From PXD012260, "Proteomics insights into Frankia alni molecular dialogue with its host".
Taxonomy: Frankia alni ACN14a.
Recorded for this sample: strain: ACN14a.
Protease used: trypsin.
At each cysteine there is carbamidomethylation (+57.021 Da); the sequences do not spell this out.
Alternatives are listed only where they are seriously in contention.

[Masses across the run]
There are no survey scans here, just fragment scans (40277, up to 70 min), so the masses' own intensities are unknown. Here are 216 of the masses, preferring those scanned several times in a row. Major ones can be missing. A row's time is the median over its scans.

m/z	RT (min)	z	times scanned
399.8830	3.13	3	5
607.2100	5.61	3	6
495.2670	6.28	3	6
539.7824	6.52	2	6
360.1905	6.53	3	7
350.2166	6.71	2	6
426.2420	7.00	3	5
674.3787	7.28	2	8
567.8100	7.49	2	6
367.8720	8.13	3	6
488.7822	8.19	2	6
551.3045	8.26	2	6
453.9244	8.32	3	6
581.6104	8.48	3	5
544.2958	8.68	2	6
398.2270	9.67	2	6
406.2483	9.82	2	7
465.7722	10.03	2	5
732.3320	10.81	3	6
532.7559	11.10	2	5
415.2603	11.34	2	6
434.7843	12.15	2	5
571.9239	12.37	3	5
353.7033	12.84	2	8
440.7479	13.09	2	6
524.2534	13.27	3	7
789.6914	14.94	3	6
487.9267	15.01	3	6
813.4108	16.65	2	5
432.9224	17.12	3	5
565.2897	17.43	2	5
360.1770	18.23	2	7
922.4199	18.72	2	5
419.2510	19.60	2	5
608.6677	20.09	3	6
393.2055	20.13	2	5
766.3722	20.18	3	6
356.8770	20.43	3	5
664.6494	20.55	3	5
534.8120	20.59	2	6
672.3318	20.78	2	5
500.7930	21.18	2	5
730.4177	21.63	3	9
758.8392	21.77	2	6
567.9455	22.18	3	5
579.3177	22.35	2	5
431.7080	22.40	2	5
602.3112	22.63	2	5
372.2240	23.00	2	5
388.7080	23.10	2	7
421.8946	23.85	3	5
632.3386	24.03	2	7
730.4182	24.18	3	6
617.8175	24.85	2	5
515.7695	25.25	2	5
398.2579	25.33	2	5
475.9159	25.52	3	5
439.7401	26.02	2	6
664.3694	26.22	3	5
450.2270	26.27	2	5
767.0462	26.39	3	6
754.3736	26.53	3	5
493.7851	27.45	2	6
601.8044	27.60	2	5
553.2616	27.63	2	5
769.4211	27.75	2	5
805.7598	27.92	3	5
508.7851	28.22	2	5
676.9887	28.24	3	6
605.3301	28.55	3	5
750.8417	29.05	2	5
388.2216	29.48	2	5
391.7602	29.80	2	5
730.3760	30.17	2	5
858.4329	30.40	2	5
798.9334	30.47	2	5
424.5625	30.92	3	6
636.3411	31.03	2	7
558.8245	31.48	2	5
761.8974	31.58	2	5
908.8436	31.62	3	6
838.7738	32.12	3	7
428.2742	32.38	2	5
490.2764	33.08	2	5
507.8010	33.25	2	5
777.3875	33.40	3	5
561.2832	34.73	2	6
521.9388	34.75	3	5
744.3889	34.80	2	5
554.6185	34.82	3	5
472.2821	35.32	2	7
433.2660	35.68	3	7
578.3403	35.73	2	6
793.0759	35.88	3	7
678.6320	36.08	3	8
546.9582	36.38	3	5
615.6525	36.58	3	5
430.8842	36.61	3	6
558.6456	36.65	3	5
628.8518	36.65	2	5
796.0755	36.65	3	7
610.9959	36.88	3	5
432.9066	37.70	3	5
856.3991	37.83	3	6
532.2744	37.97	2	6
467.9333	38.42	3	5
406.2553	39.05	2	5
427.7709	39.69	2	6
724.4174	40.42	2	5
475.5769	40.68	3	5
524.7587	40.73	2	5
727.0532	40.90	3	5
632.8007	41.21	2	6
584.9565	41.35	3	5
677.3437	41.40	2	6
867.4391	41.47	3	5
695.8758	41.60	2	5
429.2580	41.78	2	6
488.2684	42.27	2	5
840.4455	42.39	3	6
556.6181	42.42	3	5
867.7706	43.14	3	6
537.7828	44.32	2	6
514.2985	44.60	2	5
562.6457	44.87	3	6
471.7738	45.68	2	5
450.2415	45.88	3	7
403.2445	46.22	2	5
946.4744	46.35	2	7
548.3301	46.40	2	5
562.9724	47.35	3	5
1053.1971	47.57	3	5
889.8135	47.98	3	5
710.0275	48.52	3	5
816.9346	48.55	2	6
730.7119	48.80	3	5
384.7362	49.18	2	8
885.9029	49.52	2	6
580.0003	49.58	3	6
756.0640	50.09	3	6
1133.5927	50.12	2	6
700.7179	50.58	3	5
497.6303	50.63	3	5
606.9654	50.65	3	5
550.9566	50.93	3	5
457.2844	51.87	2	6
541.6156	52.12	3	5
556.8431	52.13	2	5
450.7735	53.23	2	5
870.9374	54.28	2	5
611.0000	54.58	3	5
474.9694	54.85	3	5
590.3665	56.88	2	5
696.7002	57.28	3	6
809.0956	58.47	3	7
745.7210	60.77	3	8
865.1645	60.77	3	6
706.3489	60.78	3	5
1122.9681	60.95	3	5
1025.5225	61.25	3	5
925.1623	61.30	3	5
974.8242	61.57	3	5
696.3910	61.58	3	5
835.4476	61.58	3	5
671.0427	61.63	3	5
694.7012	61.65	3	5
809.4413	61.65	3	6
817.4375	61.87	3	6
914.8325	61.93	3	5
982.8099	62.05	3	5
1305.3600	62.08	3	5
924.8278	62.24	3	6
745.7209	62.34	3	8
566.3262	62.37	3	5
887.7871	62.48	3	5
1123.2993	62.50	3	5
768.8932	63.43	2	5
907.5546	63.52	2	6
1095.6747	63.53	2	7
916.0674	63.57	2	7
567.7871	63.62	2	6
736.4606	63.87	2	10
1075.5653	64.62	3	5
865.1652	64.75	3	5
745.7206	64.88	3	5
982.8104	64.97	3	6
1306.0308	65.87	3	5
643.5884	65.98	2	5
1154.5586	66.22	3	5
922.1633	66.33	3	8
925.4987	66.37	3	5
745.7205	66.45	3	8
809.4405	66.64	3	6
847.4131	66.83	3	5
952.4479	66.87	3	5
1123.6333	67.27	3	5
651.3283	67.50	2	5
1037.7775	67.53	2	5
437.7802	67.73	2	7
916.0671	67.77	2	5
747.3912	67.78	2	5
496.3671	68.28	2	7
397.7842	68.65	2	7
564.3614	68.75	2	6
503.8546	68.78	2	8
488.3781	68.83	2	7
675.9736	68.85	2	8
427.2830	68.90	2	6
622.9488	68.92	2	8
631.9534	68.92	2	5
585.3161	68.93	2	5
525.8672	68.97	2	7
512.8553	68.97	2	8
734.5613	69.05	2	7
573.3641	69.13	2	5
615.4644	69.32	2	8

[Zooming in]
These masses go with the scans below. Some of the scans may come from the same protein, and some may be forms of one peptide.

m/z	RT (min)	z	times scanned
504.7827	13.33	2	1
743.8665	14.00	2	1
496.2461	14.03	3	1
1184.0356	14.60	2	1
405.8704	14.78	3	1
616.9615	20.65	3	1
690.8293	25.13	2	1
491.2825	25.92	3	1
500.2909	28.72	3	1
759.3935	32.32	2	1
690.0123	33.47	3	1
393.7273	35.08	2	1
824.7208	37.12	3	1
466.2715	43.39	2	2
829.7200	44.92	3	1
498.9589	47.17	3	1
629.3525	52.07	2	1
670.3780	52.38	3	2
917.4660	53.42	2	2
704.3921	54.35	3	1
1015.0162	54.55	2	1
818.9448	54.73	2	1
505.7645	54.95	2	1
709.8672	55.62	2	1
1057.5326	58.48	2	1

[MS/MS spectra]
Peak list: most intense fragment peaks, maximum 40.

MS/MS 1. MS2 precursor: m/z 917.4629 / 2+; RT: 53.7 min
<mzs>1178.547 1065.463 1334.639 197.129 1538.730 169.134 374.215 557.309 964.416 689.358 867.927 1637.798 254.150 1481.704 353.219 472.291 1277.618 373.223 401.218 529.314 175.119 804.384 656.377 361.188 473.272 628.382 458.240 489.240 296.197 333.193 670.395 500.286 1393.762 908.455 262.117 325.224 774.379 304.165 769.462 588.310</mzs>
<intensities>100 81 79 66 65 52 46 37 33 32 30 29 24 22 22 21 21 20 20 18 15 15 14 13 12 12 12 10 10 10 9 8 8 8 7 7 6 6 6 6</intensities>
Candidate sequences: {"VPVGFGVLTCDTVDQAR": "near certain, 99%"}
Protein: 6,7-dimethyl-8-ribityllumazine synthase (ribE, Q0RF95)
Peaks accounted for:
ion	m/z
y10+	1178.55
y9+	1065.46
y12+	1334.64
b2+	197.13
y14+	1538.73
a2+	169.13
y3+	374.22
b6+	557.31
y8+	964.42
y6+	689.36
y16++	867.93
y15+	1637.80
internal PVG	254.15
y13+	1481.70
b4+	353.22
a5+	472.29
y11+	1277.62
internal PVGF	401.22
a6+	529.31
y1+	175.12
y7+	804.38
b7+	656.38
internal VGFG	361.19
a7+	628.38
internal PVGFG	458.24
y4+	489.24
b3+	296.20
b5+	500.29
precursor-H2O++	908.46
internal GFG	262.12
a4+	325.22
internal VGF	304.17
b8+	769.46
y5+	588.31

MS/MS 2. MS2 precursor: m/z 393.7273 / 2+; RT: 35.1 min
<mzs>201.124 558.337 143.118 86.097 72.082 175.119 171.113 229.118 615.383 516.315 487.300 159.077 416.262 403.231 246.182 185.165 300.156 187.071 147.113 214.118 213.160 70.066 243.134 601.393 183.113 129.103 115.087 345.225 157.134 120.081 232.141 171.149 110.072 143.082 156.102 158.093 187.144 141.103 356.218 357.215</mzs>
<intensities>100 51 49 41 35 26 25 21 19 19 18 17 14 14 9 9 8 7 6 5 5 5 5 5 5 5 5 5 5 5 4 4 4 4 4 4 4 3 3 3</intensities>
Candidate sequences: {"DIAAAIGR": "near certain, 99%"}
Protein: Oxidoreductase (FRAAL2257, Q0RNI2)
Peaks accounted for:
ion	m/z
a2+	201.12
y6+	558.34
internal IG-CO	143.12
imm. L/I	86.10
y1+	175.12
internal IG	171.11
b2+	229.12
y5+	487.30
y4+	416.26
b3+	300.16
internal AAA	214.12
internal AA-CO	115.09
y3+	345.23
y2+	232.14
internal AA	143.08
y1-NH3+	158.09

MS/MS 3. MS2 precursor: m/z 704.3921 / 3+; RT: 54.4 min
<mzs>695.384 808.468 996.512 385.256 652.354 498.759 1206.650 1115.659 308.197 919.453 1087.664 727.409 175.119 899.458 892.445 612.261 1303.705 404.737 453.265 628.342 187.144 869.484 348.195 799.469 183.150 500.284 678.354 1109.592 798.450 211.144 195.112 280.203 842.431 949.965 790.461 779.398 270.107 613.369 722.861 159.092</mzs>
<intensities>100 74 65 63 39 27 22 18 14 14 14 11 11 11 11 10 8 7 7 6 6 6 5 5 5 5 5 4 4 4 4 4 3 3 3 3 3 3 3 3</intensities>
Candidate sequences: {"RPAALADIPPLPGDNLDPLR": "near certain, 99%"}
Protein: Deferrochelatase (FRAAL1401, Q0RQW3)
Peaks accounted for:
ion	m/z
b7+	695.38
b8+	808.47
y9+	996.51
y3+	385.26
y12++	652.35
y9++	498.76
y11+	1206.65
b11+	1115.66
internal IPP	308.20
a11+	1087.66
y6+	727.41
y1+	175.12
y8+	899.46
internal PGDNLD	612.26
y12+	1303.71
b8++	404.74
b9++	453.27
b7++	348.20
internal IP-CO	183.15
y4+	500.28
b7-NH3+	678.35
y10+	1109.59
internal IP	211.14
internal PP	195.11
y7+	842.43
b8-H2O+	790.46
internal PGD	270.11
y5+	613.37

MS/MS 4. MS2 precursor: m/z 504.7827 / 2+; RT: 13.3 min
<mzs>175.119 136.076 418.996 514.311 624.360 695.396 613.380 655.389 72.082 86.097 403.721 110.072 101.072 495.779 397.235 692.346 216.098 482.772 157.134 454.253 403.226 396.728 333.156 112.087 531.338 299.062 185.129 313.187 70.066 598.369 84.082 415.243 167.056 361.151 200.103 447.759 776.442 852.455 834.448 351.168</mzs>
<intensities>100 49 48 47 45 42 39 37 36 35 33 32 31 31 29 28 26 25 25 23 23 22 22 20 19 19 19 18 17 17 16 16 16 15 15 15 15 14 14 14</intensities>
Candidate sequences: {"GGTYVVTRR": "near certain, 99%"}
Protein: Deferrochelatase (FRAAL1401, Q0RQW3)
Peaks accounted for:
ion	m/z
y1+	175.12
imm. Y	136.08
y4-NH3+	514.31
y5-NH3+	613.38
imm. V	72.08
precursor-H2O++	495.78
y6++	397.24
b3+	216.10
imm. R-NH3	112.09
y4+	531.34
y3-NH3+	415.24
b4-H2O+	361.15
y7++	447.76
y6-NH3+	776.44
b8+	834.45

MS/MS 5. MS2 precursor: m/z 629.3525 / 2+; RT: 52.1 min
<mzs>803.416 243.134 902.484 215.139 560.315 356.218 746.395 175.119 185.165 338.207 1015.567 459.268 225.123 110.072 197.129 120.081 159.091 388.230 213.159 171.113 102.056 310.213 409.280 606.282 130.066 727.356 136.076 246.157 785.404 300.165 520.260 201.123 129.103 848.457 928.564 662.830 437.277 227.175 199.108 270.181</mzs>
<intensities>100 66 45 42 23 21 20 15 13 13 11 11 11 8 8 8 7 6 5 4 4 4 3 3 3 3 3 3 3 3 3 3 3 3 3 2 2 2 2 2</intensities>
Candidate sequences: {"ELLVGWTAAAAR": "near certain, 99%"}
Protein: Deferrochelatase (FRAAL1401, Q0RQW3)
Peaks accounted for:
ion	m/z
y8+	803.42
b2+	243.13
y9+	902.48
a2+	215.14
y6+	560.32
b3+	356.22
y7+	746.40
y1+	175.12
internal LV-CO	185.17
b3-H2O+	338.21
y10+	1015.57
y5+	459.27
b2-H2O+	225.12
imm. W	159.09
y4+	388.23
internal LV	213.16
a1+	102.06
y2+	246.16
y8-H2O+	785.40
y3-NH3+	300.17
b4-H2O+	437.28
internal LL	227.18
internal LVG	270.18

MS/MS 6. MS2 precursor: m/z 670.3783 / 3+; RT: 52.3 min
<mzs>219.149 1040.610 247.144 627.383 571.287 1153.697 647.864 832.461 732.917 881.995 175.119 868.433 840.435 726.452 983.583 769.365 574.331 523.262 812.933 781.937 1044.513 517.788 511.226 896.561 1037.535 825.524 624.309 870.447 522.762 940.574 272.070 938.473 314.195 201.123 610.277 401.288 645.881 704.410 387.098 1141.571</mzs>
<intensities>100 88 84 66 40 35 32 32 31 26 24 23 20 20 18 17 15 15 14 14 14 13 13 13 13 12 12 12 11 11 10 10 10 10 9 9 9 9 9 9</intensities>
Candidate sequences: {"VFVTGASGHIGSAVVPELLR": "near certain, 99%"}
Protein: Oxidoreductase (FRAAL2257, Q0RNI2)
Peaks accounted for:
ion	m/z
a2+	219.15
y10+	1040.61
b2+	247.14
y5+	627.38
y11+	1153.70
y17++	832.46
y18++	882.00
y1+	175.12
y6+	726.45
y9+	983.58
y16++	781.94
y8+	896.56
y7+	825.52
y5++	314.20
internal VT	201.12
y3+	401.29
y12++	645.88

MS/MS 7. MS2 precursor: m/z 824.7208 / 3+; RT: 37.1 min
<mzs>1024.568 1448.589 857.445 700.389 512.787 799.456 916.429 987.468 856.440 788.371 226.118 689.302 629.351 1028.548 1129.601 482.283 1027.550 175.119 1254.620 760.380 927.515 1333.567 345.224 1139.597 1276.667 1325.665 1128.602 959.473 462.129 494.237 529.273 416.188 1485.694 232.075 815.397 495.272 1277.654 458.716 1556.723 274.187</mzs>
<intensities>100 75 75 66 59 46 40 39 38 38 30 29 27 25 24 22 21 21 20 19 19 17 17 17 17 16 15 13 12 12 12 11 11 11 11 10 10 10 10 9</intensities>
Candidate sequences: {"SRGDLCVQACADDPQVAFHAVR": "near certain, 99%"}
Protein: Deferrochelatase (FRAAL1401, Q0RQW3)
Peaks accounted for:
ion	m/z
y9+	1024.57
b13+	1448.59
y6+	700.39
y9++	512.79
y7+	799.46
b8+	916.43
b9+	987.47
b7+	788.37
internal PQ	226.12
b6+	689.30
y5+	629.35
y4+	482.28
y1+	175.12
y11+	1254.62
a7+	760.38
y8+	927.52
b12+	1333.57
y3+	345.22
y10+	1139.60
y12+	1325.67
a9+	959.47
internal CADD	462.13
b9++	494.24
b5+	529.27
b4+	416.19
y13+	1485.69
internal AC	232.08
b8++	458.72
y14+	1556.72
y2+	274.19

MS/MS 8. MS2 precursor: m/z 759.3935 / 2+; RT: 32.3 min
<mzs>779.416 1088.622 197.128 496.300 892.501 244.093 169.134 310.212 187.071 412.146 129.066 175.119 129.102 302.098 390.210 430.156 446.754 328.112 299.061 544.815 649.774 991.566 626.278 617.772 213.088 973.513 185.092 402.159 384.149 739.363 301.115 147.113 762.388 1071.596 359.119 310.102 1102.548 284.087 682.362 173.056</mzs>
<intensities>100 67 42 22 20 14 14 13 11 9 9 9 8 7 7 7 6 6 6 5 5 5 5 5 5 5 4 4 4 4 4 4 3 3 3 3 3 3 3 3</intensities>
Candidate sequences: {"GADGEPVIPADAHIR": "very likely, 90%"}
Protein: Deferrochelatase (FRAAL1401, Q0RQW3)
Peaks accounted for:
ion	m/z
y7+	779.42
y10+	1088.62
internal PV	197.13
y4+	496.30
y8+	892.50
b3+	244.09
internal PV-CO	169.13
internal PVI	310.21
internal AD	187.07
b5-H2O+	412.15
b2+	129.07
y1+	175.12
internal DGE	302.10
y7++	390.21
b5+	430.16
y8++	446.75
y10++	544.82
y9+	991.57
b7+	626.28
a5+	402.16
b8+	739.36
b4+	301.12
y7-NH3+	762.39
y10-NH3+	1071.60
internal DGE-H2O	284.09
y6+	682.36
internal DG	173.06

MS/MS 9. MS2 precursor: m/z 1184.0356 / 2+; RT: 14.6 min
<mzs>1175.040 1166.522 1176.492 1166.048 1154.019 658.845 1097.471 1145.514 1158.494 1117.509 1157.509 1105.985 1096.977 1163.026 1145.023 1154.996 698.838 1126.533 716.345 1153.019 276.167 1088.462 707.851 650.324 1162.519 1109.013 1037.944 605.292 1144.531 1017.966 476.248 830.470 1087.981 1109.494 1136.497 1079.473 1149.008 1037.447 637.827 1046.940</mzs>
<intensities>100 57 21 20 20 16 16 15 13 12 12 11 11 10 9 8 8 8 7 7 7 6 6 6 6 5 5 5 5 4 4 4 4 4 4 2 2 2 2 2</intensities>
Candidate sequences: no reliable match

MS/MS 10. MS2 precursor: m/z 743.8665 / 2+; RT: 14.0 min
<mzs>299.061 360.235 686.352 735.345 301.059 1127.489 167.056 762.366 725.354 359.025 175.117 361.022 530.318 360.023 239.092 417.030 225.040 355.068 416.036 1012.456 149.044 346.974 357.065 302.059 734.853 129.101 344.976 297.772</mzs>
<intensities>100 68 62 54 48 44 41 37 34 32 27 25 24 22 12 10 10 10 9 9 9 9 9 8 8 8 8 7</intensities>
Candidate sequences: {"DRAGLPDSAEDKGR": "very likely, 90%"}
Protein: 6,7-dimethyl-8-ribityllumazine synthase (ribE, Q0RF95)
Peaks accounted for:
ion	m/z
y3+	360.24
y13++	686.35
precursor-NH3++	735.35
b11+	1127.49
y7+	762.37
b7+	725.35
y1+	175.12
b10+	1012.46
precursor-H2O++	734.85

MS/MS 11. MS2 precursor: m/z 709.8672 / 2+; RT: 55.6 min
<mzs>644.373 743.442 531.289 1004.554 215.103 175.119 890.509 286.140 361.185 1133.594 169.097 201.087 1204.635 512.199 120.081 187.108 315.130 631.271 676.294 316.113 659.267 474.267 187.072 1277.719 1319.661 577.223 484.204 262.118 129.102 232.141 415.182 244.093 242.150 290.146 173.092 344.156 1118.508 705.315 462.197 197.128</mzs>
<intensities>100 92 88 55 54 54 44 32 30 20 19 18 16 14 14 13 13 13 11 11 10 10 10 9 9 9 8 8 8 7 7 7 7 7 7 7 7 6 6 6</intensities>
Candidate sequences: {"VDAENFVIGLADR": "near certain, 99%"}
Protein: Oxidoreductase (FRAAL2257, Q0RNI2)
Peaks accounted for:
ion	m/z
y6+	644.37
y7+	743.44
y5+	531.29
y9+	1004.55
b2+	215.10
y1+	175.12
y8+	890.51
b3+	286.14
y3+	361.19
y10+	1133.59
internal AE	201.09
y11+	1204.64
b5-NH3+	512.20
imm. F	120.08
a2+	187.11
internal AEN	315.13
b6+	676.29
internal DAE	316.11
b6-NH3+	659.27
y4+	474.27
internal DA	187.07
y12+	1319.66
internal NF	262.12
b4+	415.18
internal EN	244.09
internal GLA	242.15
y2+	290.15
internal AE-CO	173.09
y3-NH3+	344.16
internal AENF	462.20

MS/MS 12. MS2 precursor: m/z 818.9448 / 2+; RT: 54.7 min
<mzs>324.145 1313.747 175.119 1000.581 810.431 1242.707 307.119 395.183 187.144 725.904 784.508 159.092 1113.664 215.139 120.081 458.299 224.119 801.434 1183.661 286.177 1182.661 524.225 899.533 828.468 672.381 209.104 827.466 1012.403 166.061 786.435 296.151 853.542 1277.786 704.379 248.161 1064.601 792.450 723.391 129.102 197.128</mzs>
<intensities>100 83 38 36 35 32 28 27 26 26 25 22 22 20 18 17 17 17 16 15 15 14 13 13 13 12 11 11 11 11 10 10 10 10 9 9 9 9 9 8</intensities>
Candidate sequences: {"WHAEITDALLAGALR": "near certain, 99%"}
Protein: 6,7-dimethyl-8-ribityllumazine synthase (ribE, Q0RF95)
Peaks accounted for:
ion	m/z
b2+	324.15
y13+	1313.75
y1+	175.12
y10+	1000.58
precursor-NH3++	810.43
y12+	1242.71
b3+	395.18
internal IT-CO	187.14
y14++	725.90
y8+	784.51
imm. W	159.09
y11+	1113.66
internal IT	215.14
b4+	524.23
y9+	899.53
internal HA	209.10
a2+	296.15
internal IT-H2O	197.13

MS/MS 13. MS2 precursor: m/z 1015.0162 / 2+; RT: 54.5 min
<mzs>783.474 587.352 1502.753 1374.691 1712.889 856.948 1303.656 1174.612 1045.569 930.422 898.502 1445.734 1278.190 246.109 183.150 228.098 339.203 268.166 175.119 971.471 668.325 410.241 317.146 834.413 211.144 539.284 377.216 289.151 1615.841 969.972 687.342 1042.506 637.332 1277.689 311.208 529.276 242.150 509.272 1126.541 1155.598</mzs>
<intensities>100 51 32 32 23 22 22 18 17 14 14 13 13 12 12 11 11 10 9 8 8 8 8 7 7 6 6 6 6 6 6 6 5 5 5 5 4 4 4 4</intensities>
Candidate sequences: {"TSGAPLGAAEEFDPVPLTTR": "near certain, 99%"}
Protein: Deferrochelatase (FRAAL1401, Q0RQW3)
Peaks accounted for:
ion	m/z
y7+	783.47
y5+	587.35
y14+	1502.75
y12+	1374.69
y16+	1712.89
y16++	856.95
y11+	1303.66
y10+	1174.61
y9+	1045.57
y8+	898.50
y13+	1445.73
b3+	246.11
internal PL-CO	183.15
b3-H2O+	228.10
internal GAPL	339.20
internal PLG	268.17
y1+	175.12
internal PLGAA	410.24
b4+	317.15
internal PL	211.14
internal PLGAAE	539.28
y3+	377.22
a4+	289.15
y15+	1615.84
b8-H2O+	637.33
internal LGA	242.15
b6-H2O+	509.27

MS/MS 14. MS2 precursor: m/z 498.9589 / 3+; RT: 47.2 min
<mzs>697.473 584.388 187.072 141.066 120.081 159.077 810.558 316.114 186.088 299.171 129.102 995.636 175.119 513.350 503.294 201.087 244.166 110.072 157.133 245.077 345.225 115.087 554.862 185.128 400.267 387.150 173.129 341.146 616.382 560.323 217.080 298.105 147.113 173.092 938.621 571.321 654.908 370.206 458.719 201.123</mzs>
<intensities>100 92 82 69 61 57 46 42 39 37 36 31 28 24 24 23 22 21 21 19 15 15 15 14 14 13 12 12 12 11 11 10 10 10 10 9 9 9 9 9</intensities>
Candidate sequences: {"ADEALGQIIALRPK": "near certain, 99%"}
Protein: Two-component system response regulator (FRAAL2290, Q0RNE9)
Peaks accounted for:
ion	m/z
y6+	697.47
y5+	584.39
b2+	187.07
a2+	159.08
y7+	810.56
b3+	316.11
internal GQ	186.09
internal LGQ	299.17
y1-H2O+	129.10
y9+	995.64
y4+	513.35
internal EA	201.09
y2+	244.17
internal AL-CO	157.13
internal DE	245.08
y10++	554.86
internal AL	185.13
y3+	400.27
b4+	387.15
internal DE-CO	217.08
b3-H2O+	298.11
y1+	147.11
internal EA-CO	173.09
y8+	938.62
y12++	654.91
internal ALGQ	370.21

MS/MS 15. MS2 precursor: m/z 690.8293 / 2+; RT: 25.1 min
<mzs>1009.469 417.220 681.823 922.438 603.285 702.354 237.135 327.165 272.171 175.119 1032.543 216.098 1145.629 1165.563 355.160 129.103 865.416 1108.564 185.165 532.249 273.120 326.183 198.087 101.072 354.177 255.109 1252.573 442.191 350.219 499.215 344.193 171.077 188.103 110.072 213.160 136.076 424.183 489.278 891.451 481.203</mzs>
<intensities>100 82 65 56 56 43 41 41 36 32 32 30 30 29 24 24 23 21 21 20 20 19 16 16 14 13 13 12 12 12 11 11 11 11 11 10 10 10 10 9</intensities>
Candidate sequences: {"QSGVSGYVADGANR": "near certain, 99%"}
Protein: Oxidoreductase (FRAAL2257, Q0RNI2)
Peaks accounted for:
ion	m/z
y10+	1009.47
y4+	417.22
precursor-H2O++	681.82
y9+	922.44
y6+	603.29
y7+	702.35
y1+	175.12
b2+	216.10
y12+	1165.56
b4-NH3+	355.16
y8+	865.42
y5+	532.25
b3+	273.12
b2-H2O+	198.09
a1+	101.07
b4-H2O+	354.18
b3-H2O+	255.11
b5-NH3+	442.19
b6-NH3+	499.22
a2+	188.10
imm. Y	136.08

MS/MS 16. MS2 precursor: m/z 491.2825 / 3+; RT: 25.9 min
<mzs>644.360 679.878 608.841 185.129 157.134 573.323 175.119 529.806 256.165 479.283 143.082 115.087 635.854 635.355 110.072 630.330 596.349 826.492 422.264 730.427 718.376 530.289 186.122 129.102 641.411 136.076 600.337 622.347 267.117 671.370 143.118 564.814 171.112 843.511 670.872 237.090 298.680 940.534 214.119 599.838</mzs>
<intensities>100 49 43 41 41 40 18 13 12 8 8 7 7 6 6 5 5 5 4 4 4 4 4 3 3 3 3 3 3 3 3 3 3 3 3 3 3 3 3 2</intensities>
Candidate sequences: {"LAAASTNGGATILRR": "near certain, 99%"}
Protein: Deferrochelatase (FRAAL1401, Q0RQW3)
Peaks accounted for:
ion	m/z
y13++	644.36
y14++	679.88
y12++	608.84
b2+	185.13
a2+	157.13
y11++	573.32
y1+	175.12
y10++	529.81
b3+	256.17
y9++	479.28
internal AA	143.08
internal AA-CO	115.09
y13-H2O++ M+1	635.85
y13-H2O++	635.36
y8-NH3+	826.49
y8++	422.26
y5-NH3+	641.41
y12-H2O++ M+1	600.34
y14-NH3++	671.37
y11-NH3++	564.81
y8+	843.51
y14-H2O++	670.87
y9-NH3+	940.53
internal AAA	214.12
y12-H2O++	599.84

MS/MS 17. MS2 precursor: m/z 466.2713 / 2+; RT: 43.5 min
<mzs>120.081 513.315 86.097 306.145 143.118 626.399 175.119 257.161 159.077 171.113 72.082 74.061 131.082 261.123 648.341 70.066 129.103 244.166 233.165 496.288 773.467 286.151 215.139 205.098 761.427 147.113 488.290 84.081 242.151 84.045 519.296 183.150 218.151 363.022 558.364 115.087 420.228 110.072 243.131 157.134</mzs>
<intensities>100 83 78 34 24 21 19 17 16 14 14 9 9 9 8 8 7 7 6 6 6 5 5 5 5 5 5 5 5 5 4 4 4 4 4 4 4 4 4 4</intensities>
Candidate sequences: {"TGFLPIQR": "near certain, 99%"}
Protein: Deferrochelatase (FRAAL1401, Q0RQW3)
Peaks accounted for:
ion	m/z
imm. F	120.08
y4+	513.32
imm. L/I	86.10
b3+	306.15
y5+	626.40
y1+	175.12
y4++	257.16
b2+	159.08
a1+	74.06
a2+	131.08
imm. P	70.07
y4-NH3+	496.29
y6+	773.47
y2-NH3+	286.15
internal GF	205.10
internal IQ	242.15
imm. Q-NH3	84.05

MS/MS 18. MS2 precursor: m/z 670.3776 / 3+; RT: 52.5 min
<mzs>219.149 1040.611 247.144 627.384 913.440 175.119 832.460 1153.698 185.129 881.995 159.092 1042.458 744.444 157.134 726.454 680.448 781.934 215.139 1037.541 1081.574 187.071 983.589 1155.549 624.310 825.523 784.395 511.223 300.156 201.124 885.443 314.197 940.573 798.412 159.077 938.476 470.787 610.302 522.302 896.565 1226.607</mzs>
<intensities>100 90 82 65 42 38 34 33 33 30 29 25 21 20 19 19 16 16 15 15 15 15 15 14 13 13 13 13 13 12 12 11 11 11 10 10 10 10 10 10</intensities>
Same precursor as scan 6 and at about the same time. Shared peaks include that scan's y7+, y8+, y9+, y10+, y11+, y16++, y17++ and y18++.
Candidate sequences: {"VFVTGASGHIGSAVVPELLR": "near certain, 99%"}
Protein: Oxidoreductase (FRAAL2257, Q0RNI2)
Peaks accounted for:
ion	m/z
a2+	219.15
y10+	1040.61
b2+	247.14
y5+	627.38
y1+	175.12
y17++	832.46
y11+	1153.70
y18++	882.00
y6+	726.45
y16++	781.93
y9+	983.59
y7+	825.52
internal VT	201.12
y5++	314.20
internal TG	159.08
y8+	896.57

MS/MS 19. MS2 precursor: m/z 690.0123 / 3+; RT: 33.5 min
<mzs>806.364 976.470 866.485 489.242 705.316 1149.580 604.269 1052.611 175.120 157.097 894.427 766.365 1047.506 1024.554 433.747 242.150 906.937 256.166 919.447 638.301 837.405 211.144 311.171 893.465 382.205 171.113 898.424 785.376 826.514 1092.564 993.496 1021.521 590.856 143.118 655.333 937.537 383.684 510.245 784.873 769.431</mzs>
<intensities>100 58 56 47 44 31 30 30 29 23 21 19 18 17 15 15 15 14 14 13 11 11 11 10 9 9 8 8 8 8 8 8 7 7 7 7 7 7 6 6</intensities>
Candidate sequences: {"GVVPFHGAQQAGITTDAQDR": "near certain, 99%"}
Protein: Deferrochelatase (FRAAL1401, Q0RQW3)
Peaks accounted for:
ion	m/z
y7+	806.36
y9+	976.47
y4+	489.24
y6+	705.32
b12+	1149.58
y5+	604.27
y1+	175.12
b2+	157.10
y10+	1047.51
y17++	906.94
b3+	256.17
y8+	919.45
internal PFHGAQ	638.30
b9+	893.47
y17-NH3++	898.42
y15++ M+1	785.38
b11+	1092.56
b10+	1021.52
internal PFHGA	510.25
y15++	784.87
Likely interfering peptide: VAALSAPPAAGVQAR (2+), giving b2+ 171.11, b3+ 242.15, y8+ 769.43, y9+ 866.49, y11+ 1024.55

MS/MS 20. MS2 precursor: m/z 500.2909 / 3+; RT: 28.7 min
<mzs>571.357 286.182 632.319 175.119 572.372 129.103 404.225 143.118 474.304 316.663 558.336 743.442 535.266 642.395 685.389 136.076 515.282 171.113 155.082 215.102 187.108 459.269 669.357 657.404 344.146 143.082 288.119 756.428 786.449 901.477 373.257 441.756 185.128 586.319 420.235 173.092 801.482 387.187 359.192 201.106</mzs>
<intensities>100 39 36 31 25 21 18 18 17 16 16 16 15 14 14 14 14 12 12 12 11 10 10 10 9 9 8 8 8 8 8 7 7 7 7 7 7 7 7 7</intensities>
Candidate sequences: {"AVKDTGLATAPTVVR": "near certain, 99%"}
Protein: 6,7-dimethyl-8-ribityllumazine synthase (ribE, Q0RF95)
Peaks accounted for:
ion	m/z
y5+	571.36
y5++	286.18
y1+	175.12
a2+	143.12
y4+	474.30
y7+	743.44
y6+	642.40
b7+	685.39
b5+	515.28
b2+	171.11
internal AT-H2O	155.08
b8+	756.43
y3+	373.26
internal LA	185.13
b9-H2O++	420.24
internal AT	173.09
internal DTGL	387.19

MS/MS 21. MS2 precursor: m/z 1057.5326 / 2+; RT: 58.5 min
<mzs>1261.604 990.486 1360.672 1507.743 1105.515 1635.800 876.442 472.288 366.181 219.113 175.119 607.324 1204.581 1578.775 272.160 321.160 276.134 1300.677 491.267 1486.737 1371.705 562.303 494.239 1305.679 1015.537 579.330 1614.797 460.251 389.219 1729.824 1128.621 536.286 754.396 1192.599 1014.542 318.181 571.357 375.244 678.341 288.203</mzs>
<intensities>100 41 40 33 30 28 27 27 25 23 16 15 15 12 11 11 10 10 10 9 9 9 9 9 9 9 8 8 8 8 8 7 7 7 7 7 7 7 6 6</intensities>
Candidate sequences: {"FAFLGAFVGVDNPTSSEVTR": "near certain, 99%"}
Protein: Oxidoreductase (FRAAL2257, Q0RNI2)
Peaks accounted for:
ion	m/z
y12+	1261.60
y9+	990.49
y13+	1360.67
y14+	1507.74
y10+	1105.52
y16+	1635.80
y8+	876.44
b3+	366.18
b2+	219.11
y1+	175.12
b6+	607.32
y11+	1204.58
y15+	1578.78
internal GAF	276.13
a6+	579.33
internal AFLG	389.22
b5+	536.29
b7+	754.40
internal FLG	318.18
y6+	678.34

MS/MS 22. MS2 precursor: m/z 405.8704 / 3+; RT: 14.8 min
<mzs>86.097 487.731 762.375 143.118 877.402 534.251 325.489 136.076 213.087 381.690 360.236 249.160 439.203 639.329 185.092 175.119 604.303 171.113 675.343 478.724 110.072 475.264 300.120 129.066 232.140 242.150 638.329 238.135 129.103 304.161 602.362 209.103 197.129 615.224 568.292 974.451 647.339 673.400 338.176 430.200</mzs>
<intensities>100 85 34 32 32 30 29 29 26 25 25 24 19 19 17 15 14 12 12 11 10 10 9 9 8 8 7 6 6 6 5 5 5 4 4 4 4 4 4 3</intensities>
Against scan 10, this peptide measures about 271.13 Da lighter. Shared peaks include scan 10's y1+, y3+ and y7+.
Candidate sequences: {"AGLPDSAEDKGR": "near certain, 99%"}
Protein: 6,7-dimethyl-8-ribityllumazine synthase (ribE, Q0RF95)
Peaks accounted for:
ion	m/z
imm. L/I	86.10
y9++	487.73
y7+	762.38
internal GL-CO	143.12
y8+	877.40
y9+++	325.49
internal PD	213.09
y7++	381.69
y3+	360.24
y8++	439.20
internal PD-CO	185.09
y1+	175.12
y5+	604.30
internal GL	171.11
y6+	675.34
y9-H2O++	478.72
y4+	475.26
internal PDS	300.12
b2+	129.07
y2+	232.14
b3+	242.15
y4++	238.14
internal PDSAED	615.22
y9+	974.45
y6++	338.18
y8-H2O++	430.20

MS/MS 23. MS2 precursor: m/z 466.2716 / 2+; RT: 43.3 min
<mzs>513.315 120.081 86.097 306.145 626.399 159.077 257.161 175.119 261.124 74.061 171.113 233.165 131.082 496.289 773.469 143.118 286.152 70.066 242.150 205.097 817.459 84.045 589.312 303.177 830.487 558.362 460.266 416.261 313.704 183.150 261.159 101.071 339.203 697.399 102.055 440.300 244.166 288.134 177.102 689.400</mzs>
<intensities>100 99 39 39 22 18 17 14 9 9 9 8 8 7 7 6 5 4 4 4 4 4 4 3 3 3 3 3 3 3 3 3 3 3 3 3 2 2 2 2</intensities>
The same precursor as scan 17 and at about the same time. Recurring here: scan 17's b2+, b3+, y1+, y4+, y4++, y5+ and y6+.
Candidate sequences: {"TGFLPIQR": "near certain, 99%"}
Protein: Deferrochelatase (FRAAL1401, Q0RQW3)
Peaks accounted for:
ion	m/z
y4+	513.32
imm. F	120.08
imm. L/I	86.10
b3+	306.15
y5+	626.40
b2+	159.08
y4++	257.16
y1+	175.12
a1+	74.06
internal FL-CO	233.17
a2+	131.08
y4-NH3+	496.29
y6+	773.47
y2-NH3+	286.15
imm. P	70.07
internal GF	205.10
imm. Q-NH3	84.05
y2+	303.18
y7+	830.49
y3+	416.26
y5++	313.70
internal FL	261.16
imm. Q	101.07
internal PIQ	339.20
b3-H2O+	288.13
internal GF-CO	177.10
Likely interfering peptide: LGAMGLQLK (2+), giving b2+ 171.11, b3+ 242.15, y5+ 558.36, y6+ 689.40, y8+ 817.46

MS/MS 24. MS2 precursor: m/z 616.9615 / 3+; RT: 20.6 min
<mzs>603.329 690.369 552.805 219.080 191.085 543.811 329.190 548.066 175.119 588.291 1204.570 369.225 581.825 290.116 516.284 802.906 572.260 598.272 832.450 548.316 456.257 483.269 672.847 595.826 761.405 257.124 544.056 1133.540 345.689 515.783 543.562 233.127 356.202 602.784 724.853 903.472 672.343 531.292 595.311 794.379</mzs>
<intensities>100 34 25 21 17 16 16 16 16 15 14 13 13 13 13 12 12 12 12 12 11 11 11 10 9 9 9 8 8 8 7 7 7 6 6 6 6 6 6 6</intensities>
Candidate sequences: {"M[+15.9949]AAGQAVADDAAAPHSPPR": "near certain, 99%"}
Protein: Deferrochelatase (FRAAL1401, Q0RQW3)
Peaks accounted for:
ion	m/z
y6+	690.37
b2+	219.08
a2+	191.09
y1+	175.12
y12+	1204.57
y3+	369.23
b3+	290.12
y8+	832.45
y4+	456.26
y7+	761.41
internal AGQ	257.12
y11+	1133.54
y6++	345.69
y12++	602.78
y9+	903.47

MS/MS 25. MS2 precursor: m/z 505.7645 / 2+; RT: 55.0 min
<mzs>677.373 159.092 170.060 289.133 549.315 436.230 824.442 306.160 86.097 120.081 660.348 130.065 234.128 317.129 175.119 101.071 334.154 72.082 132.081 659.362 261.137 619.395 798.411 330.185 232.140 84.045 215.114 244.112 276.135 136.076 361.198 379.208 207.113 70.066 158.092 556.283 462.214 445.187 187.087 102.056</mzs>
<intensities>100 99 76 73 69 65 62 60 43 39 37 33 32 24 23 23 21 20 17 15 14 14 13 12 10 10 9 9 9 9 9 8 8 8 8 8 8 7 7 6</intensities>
Candidate sequences: {"WFQLGFGR": "near certain, 99%"}
Protein: Deferrochelatase (FRAAL1401, Q0RQW3)
Peaks accounted for:
ion	m/z
y6+	677.37
imm. W	159.09
y5+	549.32
y4+	436.23
y7+	824.44
a2+	306.16
imm. L/I	86.10
imm. F	120.08
y6-NH3+	660.35
y1+	175.12
imm. Q	101.07
b2+	334.15
y2+	232.14
imm. Q-NH3	84.05
y2-NH3+	215.11
internal FQ	276.14
y3-H2O+	361.20
y3+	379.21
y1-NH3+	158.09
b3+	462.21
b3-NH3+	445.19

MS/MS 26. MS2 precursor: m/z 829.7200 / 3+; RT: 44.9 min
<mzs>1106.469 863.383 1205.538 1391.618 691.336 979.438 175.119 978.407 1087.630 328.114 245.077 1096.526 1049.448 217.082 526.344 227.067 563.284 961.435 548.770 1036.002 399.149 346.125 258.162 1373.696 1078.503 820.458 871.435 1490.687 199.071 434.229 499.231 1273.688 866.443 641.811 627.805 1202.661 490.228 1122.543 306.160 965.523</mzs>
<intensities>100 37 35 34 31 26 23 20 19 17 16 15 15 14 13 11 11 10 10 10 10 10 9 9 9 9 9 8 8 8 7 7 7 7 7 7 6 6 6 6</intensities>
Candidate sequences: {"EDTASLDKHVWVGADGDQAWMR": "near certain, 99%"}
Protein: Deferrochelatase (FRAAL1401, Q0RQW3)
Peaks accounted for:
ion	m/z
y10+	1106.47
y7+	863.38
y11+	1205.54
y12+	1391.62
y5+	691.34
y1+	175.12
y8+	978.41
b3-H2O+	328.11
b2+	245.08
b10+	1096.53
y9+	1049.45
a2+	217.08
b2-H2O+	227.07
b10++	548.77
y18++	1036.00
b4-H2O+	399.15
b3+	346.13
y13+	1490.69
b9++	499.23
b11++	641.81
b9-H2O++	490.23
y2+	306.16

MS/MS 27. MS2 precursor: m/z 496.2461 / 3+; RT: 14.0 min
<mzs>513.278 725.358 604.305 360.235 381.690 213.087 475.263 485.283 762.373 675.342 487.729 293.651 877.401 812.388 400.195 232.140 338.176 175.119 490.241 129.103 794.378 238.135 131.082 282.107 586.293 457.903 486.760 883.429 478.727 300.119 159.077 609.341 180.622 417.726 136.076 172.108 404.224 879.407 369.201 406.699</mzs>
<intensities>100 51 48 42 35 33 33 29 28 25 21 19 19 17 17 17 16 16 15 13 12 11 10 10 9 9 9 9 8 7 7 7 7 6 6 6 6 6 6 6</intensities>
The same neutral mass as scan 10, in a different charge state and at about the same time. Recurring here: that scan's b7+, y1+, y3+ and y7+.
Candidate sequences: {"DRAGLPDSAEDKGR": "near certain, 99%"}
Protein: 6,7-dimethyl-8-ribityllumazine synthase (ribE, Q0RF95)
Peaks accounted for:
ion	m/z
b5+	513.28
b7+	725.36
y5+	604.31
y3+	360.24
y7++	381.69
internal PD	213.09
y4+	475.26
a5+	485.28
y7+	762.37
y6+	675.34
y9++	487.73
y5-H2O++	293.65
y8+	877.40
b8+	812.39
b4+	400.20
y2+	232.14
y6++	338.18
y1+	175.12
precursor-H2O+++	490.24
b8-H2O+	794.38
y4++	238.14
internal SA-CO	131.08
internal PDS-H2O	282.11
y5-H2O+	586.29
y13+++	457.90
b9+	883.43
y9-H2O++	478.73
internal PDS	300.12
internal SA	159.08
y3++	180.62
y3-NH3++	172.11
b8++	406.70

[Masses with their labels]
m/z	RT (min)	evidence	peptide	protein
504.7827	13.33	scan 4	GGTYVVTRR	Deferrochelatase (Q0RQW3)
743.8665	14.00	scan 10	DRAGLPDSAEDKGR	ribE
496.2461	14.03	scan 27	DRAGLPDSAEDKGR	ribE
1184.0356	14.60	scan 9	unknown	-
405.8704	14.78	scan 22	AGLPDSAEDKGR	ribE
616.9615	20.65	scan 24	M[+15.9949]AAGQAVADDAAAPHSPPR	Deferrochelatase (Q0RQW3)
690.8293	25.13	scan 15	QSGVSGYVADGANR	Oxidoreductase (Q0RNI2)
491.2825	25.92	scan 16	LAAASTNGGATILRR	Deferrochelatase (Q0RQW3)
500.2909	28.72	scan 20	AVKDTGLATAPTVVR	ribE
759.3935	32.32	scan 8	GADGEPVIPADAHIR	Deferrochelatase (Q0RQW3)
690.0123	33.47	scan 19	GVVPFHGAQQAGITTDAQDR	Deferrochelatase (Q0RQW3)
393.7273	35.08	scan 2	DIAAAIGR	Oxidoreductase (Q0RNI2)
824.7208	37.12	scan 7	SRGDLCVQACADDPQVAFHAVR	Deferrochelatase (Q0RQW3)
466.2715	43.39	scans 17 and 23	TGFLPIQR	Deferrochelatase (Q0RQW3)
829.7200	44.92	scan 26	EDTASLDKHVWVGADGDQAWMR	Deferrochelatase (Q0RQW3)
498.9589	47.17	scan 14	ADEALGQIIALRPK	Two-component system response regulator (Q0RNE9)
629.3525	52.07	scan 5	ELLVGWTAAAAR	Deferrochelatase (Q0RQW3)
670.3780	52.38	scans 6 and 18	VFVTGASGHIGSAVVPELLR	Oxidoreductase (Q0RNI2)
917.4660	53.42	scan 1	VPVGFGVLTCDTVDQAR	ribE
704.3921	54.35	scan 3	RPAALADIPPLPGDNLDPLR	Deferrochelatase (Q0RQW3)
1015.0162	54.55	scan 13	TSGAPLGAAEEFDPVPLTTR	Deferrochelatase (Q0RQW3)
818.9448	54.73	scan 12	WHAEITDALLAGALR	ribE
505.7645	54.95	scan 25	WFQLGFGR	Deferrochelatase (Q0RQW3)
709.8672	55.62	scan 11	VDAENFVIGLADR	Oxidoreductase (Q0RNI2)
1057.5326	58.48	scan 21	FAFLGAFVGVDNPTSSEVTR	Oxidoreductase (Q0RNI2)

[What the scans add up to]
- Scans 1, 10, 12, 20, 22 and 27: 5 peptides of 6,7-dimethyl-8-ribityllumazine synthase (ribE, Q0RF95). These scans cover residues 17-46 and 101-131 of its 151 residues.
- Scans 2, 6, 11, 15, 18 and 21: 5 peptides of Oxidoreductase (FRAAL2257, Q0RNI2). These scans cover residues 13-32, 149-161, 193-206, 244-251 and 269-288 of its 313 residues.
- Scans 3, 4, 5, 7, 8, 13, 16, 17, 19, 23, 24, 25 and 26: 12 peptides of Deferrochelatase (FRAAL1401, Q0RQW3). These scans cover residues 40-59, 78-108, 142-183, 197-204, 231-261, 286-335 and 365-372 of its 412 residues.